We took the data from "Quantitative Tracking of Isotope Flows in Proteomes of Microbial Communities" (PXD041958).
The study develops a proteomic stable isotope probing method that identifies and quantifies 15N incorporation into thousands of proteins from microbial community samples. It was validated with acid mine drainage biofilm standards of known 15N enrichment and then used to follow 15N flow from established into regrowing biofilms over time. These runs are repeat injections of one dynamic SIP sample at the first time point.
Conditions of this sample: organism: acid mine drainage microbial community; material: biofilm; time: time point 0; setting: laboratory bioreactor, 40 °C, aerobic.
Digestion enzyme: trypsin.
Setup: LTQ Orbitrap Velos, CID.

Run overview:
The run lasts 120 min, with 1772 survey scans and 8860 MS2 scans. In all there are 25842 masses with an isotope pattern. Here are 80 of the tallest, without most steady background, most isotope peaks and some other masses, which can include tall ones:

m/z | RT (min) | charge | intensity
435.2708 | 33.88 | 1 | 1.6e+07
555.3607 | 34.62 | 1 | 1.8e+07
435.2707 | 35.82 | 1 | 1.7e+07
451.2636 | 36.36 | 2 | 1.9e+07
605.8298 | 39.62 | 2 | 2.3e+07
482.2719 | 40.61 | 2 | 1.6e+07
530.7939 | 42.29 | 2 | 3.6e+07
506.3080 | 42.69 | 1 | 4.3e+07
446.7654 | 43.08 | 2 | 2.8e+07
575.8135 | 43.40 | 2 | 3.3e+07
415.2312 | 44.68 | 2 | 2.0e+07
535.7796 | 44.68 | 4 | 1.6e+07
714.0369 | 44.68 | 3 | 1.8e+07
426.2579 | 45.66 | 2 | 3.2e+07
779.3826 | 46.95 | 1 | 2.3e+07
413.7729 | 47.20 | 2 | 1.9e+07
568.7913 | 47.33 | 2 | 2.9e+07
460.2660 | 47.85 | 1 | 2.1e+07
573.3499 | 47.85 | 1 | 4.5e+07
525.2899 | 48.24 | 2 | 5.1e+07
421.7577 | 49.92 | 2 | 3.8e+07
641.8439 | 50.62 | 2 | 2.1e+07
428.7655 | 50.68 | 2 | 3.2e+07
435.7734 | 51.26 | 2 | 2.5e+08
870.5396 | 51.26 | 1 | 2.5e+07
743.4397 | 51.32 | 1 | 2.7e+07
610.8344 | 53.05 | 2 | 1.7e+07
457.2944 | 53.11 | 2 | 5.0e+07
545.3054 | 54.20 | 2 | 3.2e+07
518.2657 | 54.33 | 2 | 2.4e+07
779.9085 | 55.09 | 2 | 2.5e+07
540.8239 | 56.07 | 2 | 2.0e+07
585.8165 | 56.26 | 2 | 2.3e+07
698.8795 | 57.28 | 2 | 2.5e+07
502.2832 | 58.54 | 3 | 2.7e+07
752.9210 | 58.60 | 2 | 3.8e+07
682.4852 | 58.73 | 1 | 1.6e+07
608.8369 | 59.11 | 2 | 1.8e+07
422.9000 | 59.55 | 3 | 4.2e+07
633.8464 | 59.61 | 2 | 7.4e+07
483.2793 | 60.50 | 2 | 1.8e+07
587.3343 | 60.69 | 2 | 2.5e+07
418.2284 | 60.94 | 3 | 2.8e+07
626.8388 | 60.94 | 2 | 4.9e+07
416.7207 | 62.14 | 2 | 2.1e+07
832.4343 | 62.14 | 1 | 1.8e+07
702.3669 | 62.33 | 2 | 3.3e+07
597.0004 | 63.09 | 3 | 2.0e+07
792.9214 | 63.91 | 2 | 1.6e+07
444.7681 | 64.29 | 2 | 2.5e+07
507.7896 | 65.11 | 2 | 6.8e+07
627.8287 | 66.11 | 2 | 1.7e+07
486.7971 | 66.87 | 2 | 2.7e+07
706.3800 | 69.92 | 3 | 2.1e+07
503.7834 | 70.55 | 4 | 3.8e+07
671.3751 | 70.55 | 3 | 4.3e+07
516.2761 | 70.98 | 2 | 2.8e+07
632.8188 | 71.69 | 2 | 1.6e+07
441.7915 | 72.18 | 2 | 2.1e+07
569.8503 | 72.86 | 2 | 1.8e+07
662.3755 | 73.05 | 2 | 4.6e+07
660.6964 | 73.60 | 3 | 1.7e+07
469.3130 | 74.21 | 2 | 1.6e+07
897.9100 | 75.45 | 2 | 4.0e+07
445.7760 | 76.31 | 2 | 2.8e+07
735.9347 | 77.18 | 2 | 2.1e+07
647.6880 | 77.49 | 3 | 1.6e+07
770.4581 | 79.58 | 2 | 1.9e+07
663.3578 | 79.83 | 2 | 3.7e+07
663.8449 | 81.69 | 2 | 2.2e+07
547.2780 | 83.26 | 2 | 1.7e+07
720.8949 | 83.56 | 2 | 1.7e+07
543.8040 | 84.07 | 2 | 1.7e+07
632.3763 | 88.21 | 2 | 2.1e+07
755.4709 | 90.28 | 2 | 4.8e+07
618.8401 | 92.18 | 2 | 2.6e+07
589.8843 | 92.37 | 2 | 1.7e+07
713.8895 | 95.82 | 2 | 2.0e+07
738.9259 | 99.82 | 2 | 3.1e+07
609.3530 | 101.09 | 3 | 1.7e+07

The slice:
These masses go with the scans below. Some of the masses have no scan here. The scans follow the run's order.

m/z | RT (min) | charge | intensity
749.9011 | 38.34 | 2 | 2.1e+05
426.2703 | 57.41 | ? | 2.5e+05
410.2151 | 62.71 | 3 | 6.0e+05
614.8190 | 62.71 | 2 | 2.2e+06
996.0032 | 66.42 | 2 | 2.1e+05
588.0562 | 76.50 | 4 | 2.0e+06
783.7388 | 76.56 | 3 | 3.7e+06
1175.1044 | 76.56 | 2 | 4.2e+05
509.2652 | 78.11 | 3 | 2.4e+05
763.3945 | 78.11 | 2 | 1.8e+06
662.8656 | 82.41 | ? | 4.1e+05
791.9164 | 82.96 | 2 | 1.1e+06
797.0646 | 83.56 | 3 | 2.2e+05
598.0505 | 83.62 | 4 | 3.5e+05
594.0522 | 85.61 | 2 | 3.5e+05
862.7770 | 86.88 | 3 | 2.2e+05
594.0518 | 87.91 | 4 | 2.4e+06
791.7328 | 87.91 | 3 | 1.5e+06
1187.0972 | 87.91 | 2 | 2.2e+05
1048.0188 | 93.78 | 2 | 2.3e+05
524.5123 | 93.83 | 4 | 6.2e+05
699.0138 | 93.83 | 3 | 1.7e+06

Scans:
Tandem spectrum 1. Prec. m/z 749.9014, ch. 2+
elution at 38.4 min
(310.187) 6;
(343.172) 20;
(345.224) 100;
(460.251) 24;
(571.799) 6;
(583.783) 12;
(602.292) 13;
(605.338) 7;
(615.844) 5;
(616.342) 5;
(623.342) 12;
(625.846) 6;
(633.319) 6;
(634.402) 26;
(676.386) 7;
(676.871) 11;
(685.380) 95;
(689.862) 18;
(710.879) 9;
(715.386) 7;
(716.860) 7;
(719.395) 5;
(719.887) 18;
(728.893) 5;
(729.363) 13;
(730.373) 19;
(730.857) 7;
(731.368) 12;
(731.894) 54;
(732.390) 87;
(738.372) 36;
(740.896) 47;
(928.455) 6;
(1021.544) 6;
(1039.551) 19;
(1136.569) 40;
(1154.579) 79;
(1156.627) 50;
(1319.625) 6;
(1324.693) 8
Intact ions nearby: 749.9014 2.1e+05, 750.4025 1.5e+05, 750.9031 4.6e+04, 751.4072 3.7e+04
Rank 1: Q(+0.98)GRPVKVSGEDGLR
Estimated probability: 0.75
Matched peaks:
| m/z | ion |
|---|---|
| 343.172 | b3 |
| 345.224 | y3 |
| 460.251 | y4 |
| 676.871 | y13-NH3²⁺ |
| 685.380 | y13²⁺ |
| 740.896 | parent-H2O²⁺ |
| 1021.544 | b10-H2O |
| 1039.551 | b10 |
| 1136.569 | b11-H2O |
| 1154.579 | b11 |
| 1156.627 | y11 |
| 1324.693 | b13 |

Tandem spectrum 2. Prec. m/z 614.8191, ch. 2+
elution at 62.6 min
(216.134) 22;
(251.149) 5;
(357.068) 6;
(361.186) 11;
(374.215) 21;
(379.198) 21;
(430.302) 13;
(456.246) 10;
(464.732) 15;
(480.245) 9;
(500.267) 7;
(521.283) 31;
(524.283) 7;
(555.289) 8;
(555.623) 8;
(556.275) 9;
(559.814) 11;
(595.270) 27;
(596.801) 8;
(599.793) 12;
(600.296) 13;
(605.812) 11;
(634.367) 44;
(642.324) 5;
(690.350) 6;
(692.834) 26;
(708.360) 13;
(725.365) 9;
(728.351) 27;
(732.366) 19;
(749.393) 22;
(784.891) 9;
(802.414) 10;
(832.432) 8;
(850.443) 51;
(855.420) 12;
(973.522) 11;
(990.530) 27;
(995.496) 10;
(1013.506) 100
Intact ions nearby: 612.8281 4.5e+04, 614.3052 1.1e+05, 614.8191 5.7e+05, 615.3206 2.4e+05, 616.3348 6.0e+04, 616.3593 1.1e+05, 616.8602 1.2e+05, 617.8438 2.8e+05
Rank 1: SKYTDLFGAAR
Estimated probability: 0.99
Matched peaks:
| m/z | ion |
|---|---|
| 216.134 | b2 |
| 361.186 | b3-H2O |
| 374.215 | y4 |
| 379.198 | b3 |
| 480.245 | b4 |
| 521.283 | y5 |
| 595.270 | b5 |
| 605.812 | parent-H2O²⁺ |
| 634.367 | y6 |
| 690.350 | b6-H2O |
| 708.360 | b6 |
| 732.366 | y7-NH3 |
| 749.393 | y7 |
| 832.432 | y8-H2O |
| 850.443 | y8 |
| 855.420 | b7 |
| 995.496 | y9-H2O |
| 1013.506 | y9 |

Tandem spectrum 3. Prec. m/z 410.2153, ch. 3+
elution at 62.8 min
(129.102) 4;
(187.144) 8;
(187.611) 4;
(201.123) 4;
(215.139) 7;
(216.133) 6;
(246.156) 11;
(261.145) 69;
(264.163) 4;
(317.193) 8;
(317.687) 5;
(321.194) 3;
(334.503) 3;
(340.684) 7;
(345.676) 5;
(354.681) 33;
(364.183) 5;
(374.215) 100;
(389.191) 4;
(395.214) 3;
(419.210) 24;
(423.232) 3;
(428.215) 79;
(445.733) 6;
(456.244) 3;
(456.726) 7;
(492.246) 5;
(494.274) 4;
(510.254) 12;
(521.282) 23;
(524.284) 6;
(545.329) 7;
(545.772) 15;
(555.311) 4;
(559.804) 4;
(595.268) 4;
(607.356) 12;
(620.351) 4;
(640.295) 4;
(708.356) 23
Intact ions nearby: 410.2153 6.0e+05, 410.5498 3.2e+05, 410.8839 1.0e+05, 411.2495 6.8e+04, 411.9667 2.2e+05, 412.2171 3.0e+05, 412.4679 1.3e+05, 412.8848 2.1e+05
Same neutral mass as scan 2, in a different charge state and at about the same time. The peaks in common include that scan's b2, b5, b6, y4 and y5.
Rank 1: SKYTDLFGAAR
Estimated probability: 0.99
Matched peaks:
| m/z | ion |
|---|---|
| 187.611 | y4²⁺ |
| 216.133 | b2 |
| 246.156 | y2 |
| 261.145 | y5²⁺ |
| 317.193 | y3 |
| 317.687 | y6²⁺ |
| 345.676 | b6-H2O²⁺ |
| 354.681 | b6²⁺ |
| 374.215 | y4 |
| 419.210 | b7-H2O²⁺ |
| 428.215 | b7²⁺ |
| 456.726 | b8²⁺ |
| 492.246 | b9²⁺ |
| 521.282 | y5 |
| 595.268 | b5 |
| 708.356 | b6 |

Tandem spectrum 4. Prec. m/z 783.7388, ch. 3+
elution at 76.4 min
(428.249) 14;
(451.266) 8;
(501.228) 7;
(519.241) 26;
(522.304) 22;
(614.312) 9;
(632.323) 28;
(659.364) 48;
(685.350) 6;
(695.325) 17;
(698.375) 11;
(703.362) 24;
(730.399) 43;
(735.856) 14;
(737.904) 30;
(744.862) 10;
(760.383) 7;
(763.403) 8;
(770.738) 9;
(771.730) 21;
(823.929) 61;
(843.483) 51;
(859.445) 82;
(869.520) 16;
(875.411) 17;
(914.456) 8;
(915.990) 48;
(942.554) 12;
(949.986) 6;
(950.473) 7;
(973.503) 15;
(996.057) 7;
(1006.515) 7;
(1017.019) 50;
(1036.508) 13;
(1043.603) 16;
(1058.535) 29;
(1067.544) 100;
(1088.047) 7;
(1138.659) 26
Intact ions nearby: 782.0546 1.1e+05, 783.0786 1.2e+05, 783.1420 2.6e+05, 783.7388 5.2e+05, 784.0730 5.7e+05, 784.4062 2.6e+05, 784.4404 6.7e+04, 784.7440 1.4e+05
Rank 1: SKTSDIAGDGTTTATVLAHAIYR
Estimated probability: 0.99
Matched peaks:
| m/z | ion |
|---|---|
| 451.266 | y3 |
| 501.228 | b5-H2O |
| 519.241 | b5 |
| 522.304 | y4 |
| 614.312 | b6-H2O |
| 632.323 | b6 |
| 659.364 | y5 |
| 685.350 | b7-H2O |
| 695.325 | b15-H2O²⁺ |
| 703.362 | b7 |
| 730.399 | y6 |
| 737.904 | y14²⁺ |
| 744.862 | b16-H2O²⁺ |
| 760.383 | b8 |
| 823.929 | y16²⁺ |
| 843.483 | y7 |
| 859.445 | y17²⁺ |
| 875.411 | b9 |
| 914.456 | b19²⁺ |
| 915.990 | y18²⁺ |
| 942.554 | y8 |
| 973.503 | y19²⁺ |
| 1006.515 | b21²⁺ |
| 1017.019 | y20²⁺ |
| 1043.603 | y9 |
| 1058.535 | y21-H2O²⁺ |
| 1067.544 | y21²⁺ |
| 1088.047 | b22²⁺ |

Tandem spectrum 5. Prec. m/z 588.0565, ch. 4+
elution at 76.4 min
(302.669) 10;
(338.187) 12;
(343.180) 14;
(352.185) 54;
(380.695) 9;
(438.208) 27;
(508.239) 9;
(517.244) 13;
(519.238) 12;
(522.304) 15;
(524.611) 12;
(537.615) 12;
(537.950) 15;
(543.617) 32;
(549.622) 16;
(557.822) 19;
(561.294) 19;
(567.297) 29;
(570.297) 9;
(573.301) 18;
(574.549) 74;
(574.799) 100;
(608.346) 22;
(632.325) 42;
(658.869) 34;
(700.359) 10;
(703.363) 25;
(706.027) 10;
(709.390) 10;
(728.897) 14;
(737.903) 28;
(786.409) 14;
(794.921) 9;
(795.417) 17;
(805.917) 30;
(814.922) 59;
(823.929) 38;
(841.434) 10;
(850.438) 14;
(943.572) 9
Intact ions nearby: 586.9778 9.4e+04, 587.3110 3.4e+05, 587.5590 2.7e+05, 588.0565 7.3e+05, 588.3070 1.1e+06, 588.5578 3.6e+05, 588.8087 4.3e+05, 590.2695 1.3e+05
Same neutral mass as scan 4, in a different charge state and at about the same time. The peaks in common include that scan's b5, b6, b7, y4, y14²⁺ and y16²⁺.
Rank 1: SKTSDIAGDGTTTATVLAHAIYR
Estimated probability: 0.99
Matched peaks:
| m/z | ion |
|---|---|
| 343.180 | b7-H2O²⁺ |
| 352.185 | b7²⁺ |
| 380.695 | b8²⁺ |
| 438.208 | b9²⁺ |
| 508.239 | b11-H2O²⁺ |
| 517.244 | b11²⁺ |
| 519.238 | b5 |
| 522.304 | y4 |
| 549.622 | y16³⁺ |
| 557.822 | y10²⁺ |
| 573.301 | y17³⁺ |
| 608.346 | y11²⁺ |
| 632.325 | b6 |
| 658.869 | y12²⁺ |
| 703.363 | b7 |
| 709.390 | y13²⁺ |
| 728.897 | y14-H2O²⁺ |
| 737.903 | y14²⁺ |
| 786.409 | y15-H2O²⁺ |
| 795.417 | y15²⁺ |
| 814.922 | y16-H2O²⁺ |
| 823.929 | y16²⁺ |
| 850.438 | y17-H2O²⁺ |

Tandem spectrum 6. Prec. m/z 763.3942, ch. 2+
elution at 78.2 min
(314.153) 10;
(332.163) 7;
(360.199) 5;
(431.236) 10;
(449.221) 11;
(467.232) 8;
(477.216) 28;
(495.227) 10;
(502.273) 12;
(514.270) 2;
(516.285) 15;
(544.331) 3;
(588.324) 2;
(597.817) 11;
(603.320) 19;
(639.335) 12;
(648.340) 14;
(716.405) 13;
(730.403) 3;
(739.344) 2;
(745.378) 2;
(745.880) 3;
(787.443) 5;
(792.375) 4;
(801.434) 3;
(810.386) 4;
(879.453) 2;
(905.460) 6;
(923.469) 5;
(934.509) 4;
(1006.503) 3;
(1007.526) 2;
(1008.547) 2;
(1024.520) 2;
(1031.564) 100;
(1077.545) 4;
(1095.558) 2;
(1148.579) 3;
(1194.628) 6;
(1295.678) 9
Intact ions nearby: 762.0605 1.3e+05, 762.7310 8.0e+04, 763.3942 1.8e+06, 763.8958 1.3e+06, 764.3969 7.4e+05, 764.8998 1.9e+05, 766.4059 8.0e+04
Rank 1: VMTYPFALTAANAR
Estimated probability: 0.99
Matched peaks:
| m/z | ion |
|---|---|
| 314.153 | b3-H2O |
| 332.163 | b3 |
| 360.199 | y3 |
| 431.236 | y4 |
| 467.232 | a4 |
| 477.216 | b4-H2O |
| 495.227 | b4 |
| 502.273 | y5 |
| 516.285 | y10²⁺ |
| 597.817 | y11²⁺ |
| 603.320 | y6 |
| 639.335 | y12-H2O²⁺ |
| 648.340 | y12²⁺ |
| 716.405 | y7 |
| 739.344 | b6 |
| 787.443 | y8 |
| 792.375 | b7-H2O |
| 810.386 | b7 |
| 905.460 | b8-H2O |
| 923.469 | b8 |
| 934.509 | y9 |
| 1006.503 | b9-H2O |
| 1024.520 | b9 |
| 1031.564 | y10 |
| 1077.545 | b10-H2O |
| 1095.558 | b10 |
| 1148.579 | b11-H2O |
| 1194.628 | y11 |
| 1295.678 | y12 |

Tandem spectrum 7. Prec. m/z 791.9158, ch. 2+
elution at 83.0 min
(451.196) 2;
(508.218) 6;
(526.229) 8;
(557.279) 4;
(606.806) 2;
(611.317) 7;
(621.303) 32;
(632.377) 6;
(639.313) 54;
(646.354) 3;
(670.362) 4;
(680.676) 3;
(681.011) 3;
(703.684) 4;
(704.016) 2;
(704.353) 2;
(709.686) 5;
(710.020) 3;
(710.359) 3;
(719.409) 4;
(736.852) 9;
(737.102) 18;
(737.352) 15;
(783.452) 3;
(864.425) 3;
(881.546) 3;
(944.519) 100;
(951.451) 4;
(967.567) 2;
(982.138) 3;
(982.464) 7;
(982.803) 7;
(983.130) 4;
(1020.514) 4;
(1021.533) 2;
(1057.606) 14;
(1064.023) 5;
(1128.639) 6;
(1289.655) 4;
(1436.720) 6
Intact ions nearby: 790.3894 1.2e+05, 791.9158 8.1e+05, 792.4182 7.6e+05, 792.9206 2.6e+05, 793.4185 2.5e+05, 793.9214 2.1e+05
Rank 1: GSFYALPQSPQLFK
Estimated probability: 0.99
Matched peaks:
| m/z | ion |
|---|---|
| 508.218 | b5-H2O |
| 526.229 | b5 |
| 611.317 | a6 |
| 621.303 | b6-H2O |
| 632.377 | y5 |
| 639.313 | b6 |
| 646.354 | y11²⁺ |
| 719.409 | y6 |
| 864.425 | b8 |
| 944.519 | y8 |
| 951.451 | b9 |
| 1057.606 | y9 |
| 1128.639 | y10 |
| 1289.655 | b12 |
| 1436.720 | b13 |

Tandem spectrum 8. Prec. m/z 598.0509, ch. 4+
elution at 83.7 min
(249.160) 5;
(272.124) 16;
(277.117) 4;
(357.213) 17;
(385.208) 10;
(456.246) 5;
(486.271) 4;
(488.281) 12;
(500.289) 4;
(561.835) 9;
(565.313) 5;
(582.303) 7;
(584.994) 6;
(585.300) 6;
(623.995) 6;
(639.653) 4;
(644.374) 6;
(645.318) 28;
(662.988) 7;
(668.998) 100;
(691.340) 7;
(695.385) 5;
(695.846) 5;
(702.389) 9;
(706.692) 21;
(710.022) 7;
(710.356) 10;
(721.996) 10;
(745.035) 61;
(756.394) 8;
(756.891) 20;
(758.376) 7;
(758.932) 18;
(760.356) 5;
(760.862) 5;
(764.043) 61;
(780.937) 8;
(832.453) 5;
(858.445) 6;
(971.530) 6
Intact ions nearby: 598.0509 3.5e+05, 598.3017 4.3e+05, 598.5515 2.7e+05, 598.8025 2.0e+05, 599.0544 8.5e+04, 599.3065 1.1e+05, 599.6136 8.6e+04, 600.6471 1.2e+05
Rank 1: VGDIAETAIQ(+0.98)TFN(+0.98)GNKVHLGM(+15.99)R
Estimated probability: 0.65
Next best: VGDIAETAIQ(+0.98)TFNGN(+0.98)KVHLGM(+15.99)R - 0.15
Localization is not certain.
Matched peaks, taking the likeliest candidate:
| m/z | ion |
|---|---|
| 272.124 | b3 |
| 357.213 | a4 |
| 385.208 | b4 |
| 456.246 | b5 |
| 645.318 | y11²⁺ |
| 668.998 | y18³⁺ |
| 695.846 | y12²⁺ |
| 706.692 | y19³⁺ |
| 745.035 | y20³⁺ |
| 764.043 | y21³⁺ |

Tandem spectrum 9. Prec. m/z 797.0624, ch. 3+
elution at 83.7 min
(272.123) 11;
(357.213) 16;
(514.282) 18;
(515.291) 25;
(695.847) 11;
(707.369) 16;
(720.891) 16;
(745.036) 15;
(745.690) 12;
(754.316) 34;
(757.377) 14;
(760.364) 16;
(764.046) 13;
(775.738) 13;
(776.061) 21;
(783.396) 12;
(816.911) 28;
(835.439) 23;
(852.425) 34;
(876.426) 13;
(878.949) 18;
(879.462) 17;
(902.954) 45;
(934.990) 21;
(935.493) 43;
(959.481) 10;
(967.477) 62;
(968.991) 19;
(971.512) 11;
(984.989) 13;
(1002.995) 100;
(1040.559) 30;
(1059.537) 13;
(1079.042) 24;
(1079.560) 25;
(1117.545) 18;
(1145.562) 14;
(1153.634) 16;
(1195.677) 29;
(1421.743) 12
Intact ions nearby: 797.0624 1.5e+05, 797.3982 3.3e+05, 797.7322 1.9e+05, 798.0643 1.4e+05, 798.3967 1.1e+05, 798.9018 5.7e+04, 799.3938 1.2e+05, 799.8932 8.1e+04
Rank 1: VGDIAETAIQ(+0.98)TFN(+0.98)GNKVHLGM(+15.99)R
Estimated probability: 0.45
Next best: VGDIAETAIQ(+0.98)TFNGN(+0.98)KVHLGM(+15.99)R - 0.40
Localization is not certain.
Matched peaks, taking the likeliest candidate:
| m/z | ion |
|---|---|
| 272.123 | b3 |
| 514.282 | y9²⁺ |
| 695.847 | y12²⁺ |
| 745.036 | y20³⁺ |
| 757.377 | b8 |
| 760.364 | y13²⁺ |
| 764.046 | y21³⁺ |
| 775.738 | parent-CH4SO³⁺ |
| 816.911 | y14²⁺ |
| 852.425 | y15²⁺ |
| 902.954 | y16²⁺ |
| 967.477 | y17²⁺ |
| 1002.995 | y18²⁺ |
| 1059.537 | y19²⁺ |
| 1145.562 | y21²⁺ |

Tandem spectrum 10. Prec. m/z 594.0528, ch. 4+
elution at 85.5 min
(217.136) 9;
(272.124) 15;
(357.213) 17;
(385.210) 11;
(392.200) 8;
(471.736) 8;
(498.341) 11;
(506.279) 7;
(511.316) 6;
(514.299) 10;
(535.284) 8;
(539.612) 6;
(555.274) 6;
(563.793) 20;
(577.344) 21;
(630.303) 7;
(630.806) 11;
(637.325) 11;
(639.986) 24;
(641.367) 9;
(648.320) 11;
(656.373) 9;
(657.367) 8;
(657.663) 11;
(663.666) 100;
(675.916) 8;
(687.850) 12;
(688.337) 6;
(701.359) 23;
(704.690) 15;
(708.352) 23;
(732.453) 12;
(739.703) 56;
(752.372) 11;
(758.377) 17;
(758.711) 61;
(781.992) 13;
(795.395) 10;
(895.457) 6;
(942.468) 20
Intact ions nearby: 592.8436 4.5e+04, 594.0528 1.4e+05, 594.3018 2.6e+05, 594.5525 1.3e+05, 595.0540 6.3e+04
Rank 1: VGDIAETAIQ(+0.98)TFN(+0.98)GNKVHLGMR
Estimated probability: 0.90
Matched peaks:
| m/z | ion |
|---|---|
| 272.124 | b3 |
| 357.213 | a4 |
| 385.210 | b4 |
| 506.279 | y9²⁺ |
| 539.612 | y14³⁺ |
| 555.274 | y10-NH3²⁺ |
| 563.793 | y10²⁺ |
| 637.325 | y11²⁺ |
| 639.986 | y17³⁺ |
| 663.666 | y18³⁺ |
| 687.850 | y12²⁺ |
| 701.359 | y19³⁺ |
| 739.703 | y20³⁺ |
| 752.372 | y13²⁺ |
| 758.711 | y21³⁺ |

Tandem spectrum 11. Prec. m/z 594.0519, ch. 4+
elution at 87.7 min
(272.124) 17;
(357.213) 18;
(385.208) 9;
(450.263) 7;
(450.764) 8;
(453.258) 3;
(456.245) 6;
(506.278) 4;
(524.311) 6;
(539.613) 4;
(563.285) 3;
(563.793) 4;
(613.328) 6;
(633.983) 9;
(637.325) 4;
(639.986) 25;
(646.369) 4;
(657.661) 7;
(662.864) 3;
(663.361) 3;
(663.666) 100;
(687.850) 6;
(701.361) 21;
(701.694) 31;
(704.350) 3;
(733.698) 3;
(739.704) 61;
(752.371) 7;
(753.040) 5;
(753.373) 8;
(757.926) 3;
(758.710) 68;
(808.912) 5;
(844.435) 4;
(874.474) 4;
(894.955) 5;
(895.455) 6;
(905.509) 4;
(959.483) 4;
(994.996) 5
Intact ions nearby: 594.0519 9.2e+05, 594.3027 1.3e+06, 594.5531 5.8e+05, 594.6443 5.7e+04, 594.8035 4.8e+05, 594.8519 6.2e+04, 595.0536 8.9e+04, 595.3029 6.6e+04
Same precursor as scan 10, but 2 min later. Shared peaks include that scan's y12²⁺, y13²⁺, y14³⁺, y17³⁺, y18³⁺, y19³⁺, y20³⁺ and y21³⁺.
Rank 1: VGDIAETAIQ(+0.98)TFN(+0.98)GNKVHLGMR
Estimated probability: 0.95
Matched peaks:
| m/z | ion |
|---|---|
| 272.124 | b3 |
| 357.213 | a4 |
| 385.208 | b4 |
| 456.245 | b5 |
| 506.278 | y9²⁺ |
| 539.613 | y14³⁺ |
| 563.285 | y15³⁺ |
| 563.793 | y10²⁺ |
| 613.328 | y5 |
| 637.325 | y11²⁺ |
| 639.986 | y17³⁺ |
| 663.666 | y18³⁺ |
| 687.850 | y12²⁺ |
| 701.361 | y19³⁺ |
| 701.694 | y19³⁺ M+1 |
| 733.698 | b21³⁺ |
| 739.704 | y20³⁺ |
| 752.371 | y13²⁺ |
| 758.710 | y21³⁺ |
| 808.912 | y14²⁺ |
| 844.435 | y15²⁺ |
| 894.955 | y16²⁺ |
| 895.455 | y16²⁺ M+1 |
| 959.483 | y17²⁺ |
| 994.996 | y18²⁺ |

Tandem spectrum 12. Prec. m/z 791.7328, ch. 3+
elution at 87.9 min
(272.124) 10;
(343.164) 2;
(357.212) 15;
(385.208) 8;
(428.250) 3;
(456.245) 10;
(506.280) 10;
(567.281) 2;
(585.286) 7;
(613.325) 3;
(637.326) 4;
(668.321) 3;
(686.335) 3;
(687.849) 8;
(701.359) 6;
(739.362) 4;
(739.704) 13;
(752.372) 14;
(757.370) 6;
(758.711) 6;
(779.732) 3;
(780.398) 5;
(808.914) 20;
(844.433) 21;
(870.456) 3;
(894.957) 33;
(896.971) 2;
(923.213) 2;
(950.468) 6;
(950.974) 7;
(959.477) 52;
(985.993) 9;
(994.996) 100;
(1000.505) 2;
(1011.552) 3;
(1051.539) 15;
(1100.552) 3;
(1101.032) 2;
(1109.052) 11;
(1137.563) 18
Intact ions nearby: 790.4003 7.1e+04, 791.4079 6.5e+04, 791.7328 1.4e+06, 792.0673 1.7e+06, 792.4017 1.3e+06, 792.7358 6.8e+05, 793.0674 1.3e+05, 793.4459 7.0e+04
Same neutral mass as scan 11, at another charge and at about the same time. Shared peaks include scan 11's y14²⁺, y15²⁺, y16²⁺, y17²⁺, y18²⁺, y19³⁺, y20³⁺ and y21³⁺.
Rank 1: VGDIAETAIQ(+0.98)TFN(+0.98)GNKVHLGMR
Estimated probability: 0.99
Matched peaks:
| m/z | ion |
|---|---|
| 272.124 | b3 |
| 357.212 | a4 |
| 385.208 | b4 |
| 428.250 | a5 |
| 456.245 | b5 |
| 506.280 | y9²⁺ |
| 567.281 | b6-H2O |
| 585.286 | b6 |
| 613.325 | y5 |
| 637.326 | y11²⁺ |
| 668.321 | b7-H2O |
| 686.335 | b7 |
| 687.849 | y12²⁺ |
| 701.359 | y19³⁺ |
| 739.362 | b8-H2O |
| 739.704 | y20³⁺ |
| 752.372 | y13²⁺ |
| 757.370 | b8 |
| 758.711 | y21³⁺ |
| 808.914 | y14²⁺ |
| 844.433 | y15²⁺ |
| 870.456 | b9 |
| 894.957 | y16²⁺ |
| 950.468 | y17-H2O²⁺ |
| 950.974 | y17-NH3²⁺ |
| 959.477 | y17²⁺ |
| 985.993 | y18-H2O²⁺ |
| 994.996 | y18²⁺ |
| 1011.552 | y9 |
| 1051.539 | y19²⁺ |
| 1100.552 | b11 |
| 1109.052 | y20²⁺ |
| 1137.563 | y21²⁺ |

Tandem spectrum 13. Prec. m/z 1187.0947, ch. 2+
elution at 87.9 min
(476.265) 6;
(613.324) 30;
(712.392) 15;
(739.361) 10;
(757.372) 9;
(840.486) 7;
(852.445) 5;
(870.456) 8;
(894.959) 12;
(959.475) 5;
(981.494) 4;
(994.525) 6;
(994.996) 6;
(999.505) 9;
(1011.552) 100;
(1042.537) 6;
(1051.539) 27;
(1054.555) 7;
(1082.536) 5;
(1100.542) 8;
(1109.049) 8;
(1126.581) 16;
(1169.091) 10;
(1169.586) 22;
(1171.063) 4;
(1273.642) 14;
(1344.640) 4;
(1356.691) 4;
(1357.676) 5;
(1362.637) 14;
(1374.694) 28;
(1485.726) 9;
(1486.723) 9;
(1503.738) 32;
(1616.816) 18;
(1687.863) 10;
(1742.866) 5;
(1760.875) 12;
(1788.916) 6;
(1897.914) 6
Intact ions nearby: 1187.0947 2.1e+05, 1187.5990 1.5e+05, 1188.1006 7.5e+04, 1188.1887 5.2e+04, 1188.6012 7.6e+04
Same neutral mass as scan 12, in a different charge state and at about the same time. Recurring here: scan 12's b11, y5, y9, y16²⁺, y17²⁺, y18²⁺, y19²⁺ and y20²⁺.
Rank 1: VGDIAETAIQ(+0.98)TFN(+0.98)GNKVHLGMR
Estimated probability: 0.99
Matched peaks:
| m/z | ion |
|---|---|
| 476.265 | y4 |
| 613.324 | y5 |
| 712.392 | y6 |
| 739.361 | b8-H2O |
| 757.372 | b8 |
| 840.486 | y7 |
| 852.445 | b9-H2O |
| 870.456 | b9 |
| 894.959 | y16²⁺ |
| 959.475 | y17²⁺ |
| 981.494 | b10-H2O |
| 994.525 | y9-NH3 |
| 994.996 | y18²⁺ |
| 999.505 | b10 |
| 1011.552 | y9 |
| 1042.537 | y19-H2O²⁺ |
| 1051.539 | y19²⁺ |
| 1082.536 | b11-H2O |
| 1100.542 | b11 |
| 1109.049 | y20²⁺ |
| 1126.581 | y10 |
| 1273.642 | y11 |
| 1344.640 | b13-H2O |
| 1356.691 | y12-H2O |
| 1357.676 | y12-NH3 |
| 1362.637 | b13 |
| 1374.694 | y12 |
| 1485.726 | y13-H2O |
| 1486.723 | y13-NH3 |
| 1503.738 | y13 |
| 1616.816 | y14 |
| 1687.863 | y15 |
| 1742.866 | b17-H2O |
| 1760.875 | b17 |
| 1788.916 | y16 |
| 1897.914 | b18 |

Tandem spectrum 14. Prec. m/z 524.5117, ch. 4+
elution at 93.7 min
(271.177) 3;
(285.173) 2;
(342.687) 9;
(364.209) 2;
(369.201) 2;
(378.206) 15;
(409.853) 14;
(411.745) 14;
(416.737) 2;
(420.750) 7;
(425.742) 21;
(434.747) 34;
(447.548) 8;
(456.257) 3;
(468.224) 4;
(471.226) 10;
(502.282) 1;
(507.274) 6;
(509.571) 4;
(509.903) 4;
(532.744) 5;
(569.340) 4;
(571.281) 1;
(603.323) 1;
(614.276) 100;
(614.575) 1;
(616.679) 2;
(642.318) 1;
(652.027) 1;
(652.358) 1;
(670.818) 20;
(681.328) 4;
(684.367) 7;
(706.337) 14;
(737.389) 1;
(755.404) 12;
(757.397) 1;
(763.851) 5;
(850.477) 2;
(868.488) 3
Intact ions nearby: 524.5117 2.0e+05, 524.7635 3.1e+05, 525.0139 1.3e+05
Rank 1: LRGELDALYEAMDRWEK
Estimated probability: 0.90
Matched peaks:
| m/z | ion |
|---|---|
| 285.173 | b5²⁺ |
| 342.687 | b6²⁺ |
| 369.201 | b7-H2O²⁺ |
| 378.206 | b7²⁺ |
| 409.853 | y9³⁺ |
| 425.742 | b8-H2O²⁺ |
| 434.747 | b8²⁺ |
| 447.548 | y10³⁺ |
| 456.257 | b4 |
| 468.224 | y7²⁺ |
| 471.226 | y11³⁺ |
| 507.274 | b9-H2O²⁺ |
| 509.571 | y12³⁺ |
| 509.903 | y12³⁺ M+1 |
| 532.744 | y8²⁺ |
| 569.340 | b5 |
| 614.276 | y9²⁺ |
| 670.818 | y10²⁺ |
| 684.367 | b6 |
| 706.337 | y11²⁺ |
| 737.389 | b7-H2O |
| 755.404 | b7 |
| 763.851 | y12²⁺ |
| 850.477 | b8-H2O |
| 868.488 | b8 |

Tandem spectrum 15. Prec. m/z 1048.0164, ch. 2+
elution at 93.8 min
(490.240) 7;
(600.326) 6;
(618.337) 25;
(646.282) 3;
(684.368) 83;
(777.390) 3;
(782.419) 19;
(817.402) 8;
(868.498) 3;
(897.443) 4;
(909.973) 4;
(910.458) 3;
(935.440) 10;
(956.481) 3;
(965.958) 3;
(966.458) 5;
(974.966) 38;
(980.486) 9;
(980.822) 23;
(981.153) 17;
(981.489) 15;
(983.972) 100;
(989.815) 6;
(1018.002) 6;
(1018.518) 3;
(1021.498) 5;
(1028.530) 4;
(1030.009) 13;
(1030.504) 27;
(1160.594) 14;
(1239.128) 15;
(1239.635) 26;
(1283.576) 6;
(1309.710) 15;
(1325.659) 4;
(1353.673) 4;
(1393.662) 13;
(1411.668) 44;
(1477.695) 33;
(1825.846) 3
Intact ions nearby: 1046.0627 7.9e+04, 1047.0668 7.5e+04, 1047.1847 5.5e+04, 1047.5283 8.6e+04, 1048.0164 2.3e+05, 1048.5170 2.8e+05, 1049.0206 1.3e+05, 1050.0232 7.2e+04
Rank 1: LRGELDALYEAMDRWEK
Estimated probability: 0.99
Matched peaks:
| m/z | ion |
|---|---|
| 600.326 | y4-H2O |
| 618.337 | y4 |
| 684.368 | b6 |
| 817.402 | b14²⁺ |
| 868.498 | b8 |
| 935.440 | y7 |
| 965.958 | b16-H2O²⁺ |
| 966.458 | b16-NH3²⁺ |
| 974.966 | b16²⁺ |
| 1160.594 | b10 |
| 1393.662 | y11-H2O |
| 1411.668 | y11 |
| 1477.695 | b13 |
| 1825.846 | y15 |

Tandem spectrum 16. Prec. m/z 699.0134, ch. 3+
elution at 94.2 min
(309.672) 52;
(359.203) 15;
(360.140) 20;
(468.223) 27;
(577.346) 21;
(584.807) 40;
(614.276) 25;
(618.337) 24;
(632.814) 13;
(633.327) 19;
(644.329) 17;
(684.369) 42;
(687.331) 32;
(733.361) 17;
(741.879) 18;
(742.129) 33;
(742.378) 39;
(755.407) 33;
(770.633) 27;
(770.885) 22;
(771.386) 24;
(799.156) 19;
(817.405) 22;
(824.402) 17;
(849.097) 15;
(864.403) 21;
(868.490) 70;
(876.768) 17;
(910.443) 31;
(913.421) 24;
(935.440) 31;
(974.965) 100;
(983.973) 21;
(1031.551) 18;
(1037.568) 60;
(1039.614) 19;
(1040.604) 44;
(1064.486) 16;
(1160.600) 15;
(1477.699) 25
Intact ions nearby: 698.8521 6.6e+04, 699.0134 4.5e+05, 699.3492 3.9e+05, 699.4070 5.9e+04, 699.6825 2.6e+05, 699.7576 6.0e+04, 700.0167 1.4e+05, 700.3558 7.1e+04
The same neutral mass as scan 15, in a different charge state and at about the same time. The peaks in common include that scan's b6, b8, b10, b13, b14²⁺, b16²⁺, y4 and y7.
Rank 1: LRGELDALYEAMDRWEK
Estimated probability: 0.99
Matched peaks:
| m/z | ion |
|---|---|
| 309.672 | y4²⁺ |
| 468.223 | y7²⁺ |
| 614.276 | y9²⁺ |
| 618.337 | y4 |
| 684.369 | b6 |
| 733.361 | y5 |
| 755.407 | b7 |
| 817.405 | b14²⁺ |
| 864.403 | y6 |
| 868.490 | b8 |
| 910.443 | b15²⁺ |
| 913.421 | y15²⁺ |
| 935.440 | y7 |
| 974.965 | b16²⁺ |
| 1031.551 | b9 |
| 1064.486 | y8 |
| 1160.600 | b10 |
| 1477.699 | b13 |

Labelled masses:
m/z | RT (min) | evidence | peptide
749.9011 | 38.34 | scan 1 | Q(+0.98)GRPVKVSGEDGLR (uncertain)
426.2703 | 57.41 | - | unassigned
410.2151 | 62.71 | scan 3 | SKYTDLFGAAR
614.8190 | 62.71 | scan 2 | SKYTDLFGAAR
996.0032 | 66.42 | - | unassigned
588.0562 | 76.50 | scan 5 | SKTSDIAGDGTTTATVLAHAIYR
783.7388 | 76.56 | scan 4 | SKTSDIAGDGTTTATVLAHAIYR
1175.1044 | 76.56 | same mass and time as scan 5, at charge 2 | SKTSDIAGDGTTTATVLAHAIYR
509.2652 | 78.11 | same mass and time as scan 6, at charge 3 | VMTYPFALTAANAR
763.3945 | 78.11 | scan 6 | VMTYPFALTAANAR
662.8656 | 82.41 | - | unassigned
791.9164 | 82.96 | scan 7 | GSFYALPQSPQLFK
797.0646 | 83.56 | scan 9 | VGDIAETAIQ(+0.98)TFN(+0.98)GNKVHLGM(+15.99)R (site uncertain)
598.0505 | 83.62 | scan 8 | VGDIAETAIQ(+0.98)TFN(+0.98)GNKVHLGM(+15.99)R (uncertain)
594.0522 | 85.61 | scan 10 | VGDIAETAIQ(+0.98)TFN(+0.98)GNKVHLGMR
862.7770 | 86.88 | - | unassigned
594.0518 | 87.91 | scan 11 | VGDIAETAIQ(+0.98)TFN(+0.98)GNKVHLGMR
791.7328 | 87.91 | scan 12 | VGDIAETAIQ(+0.98)TFN(+0.98)GNKVHLGMR
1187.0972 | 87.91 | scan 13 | VGDIAETAIQ(+0.98)TFN(+0.98)GNKVHLGMR
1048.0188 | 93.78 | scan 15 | LRGELDALYEAMDRWEK
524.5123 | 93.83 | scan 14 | LRGELDALYEAMDRWEK
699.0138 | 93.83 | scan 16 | LRGELDALYEAMDRWEK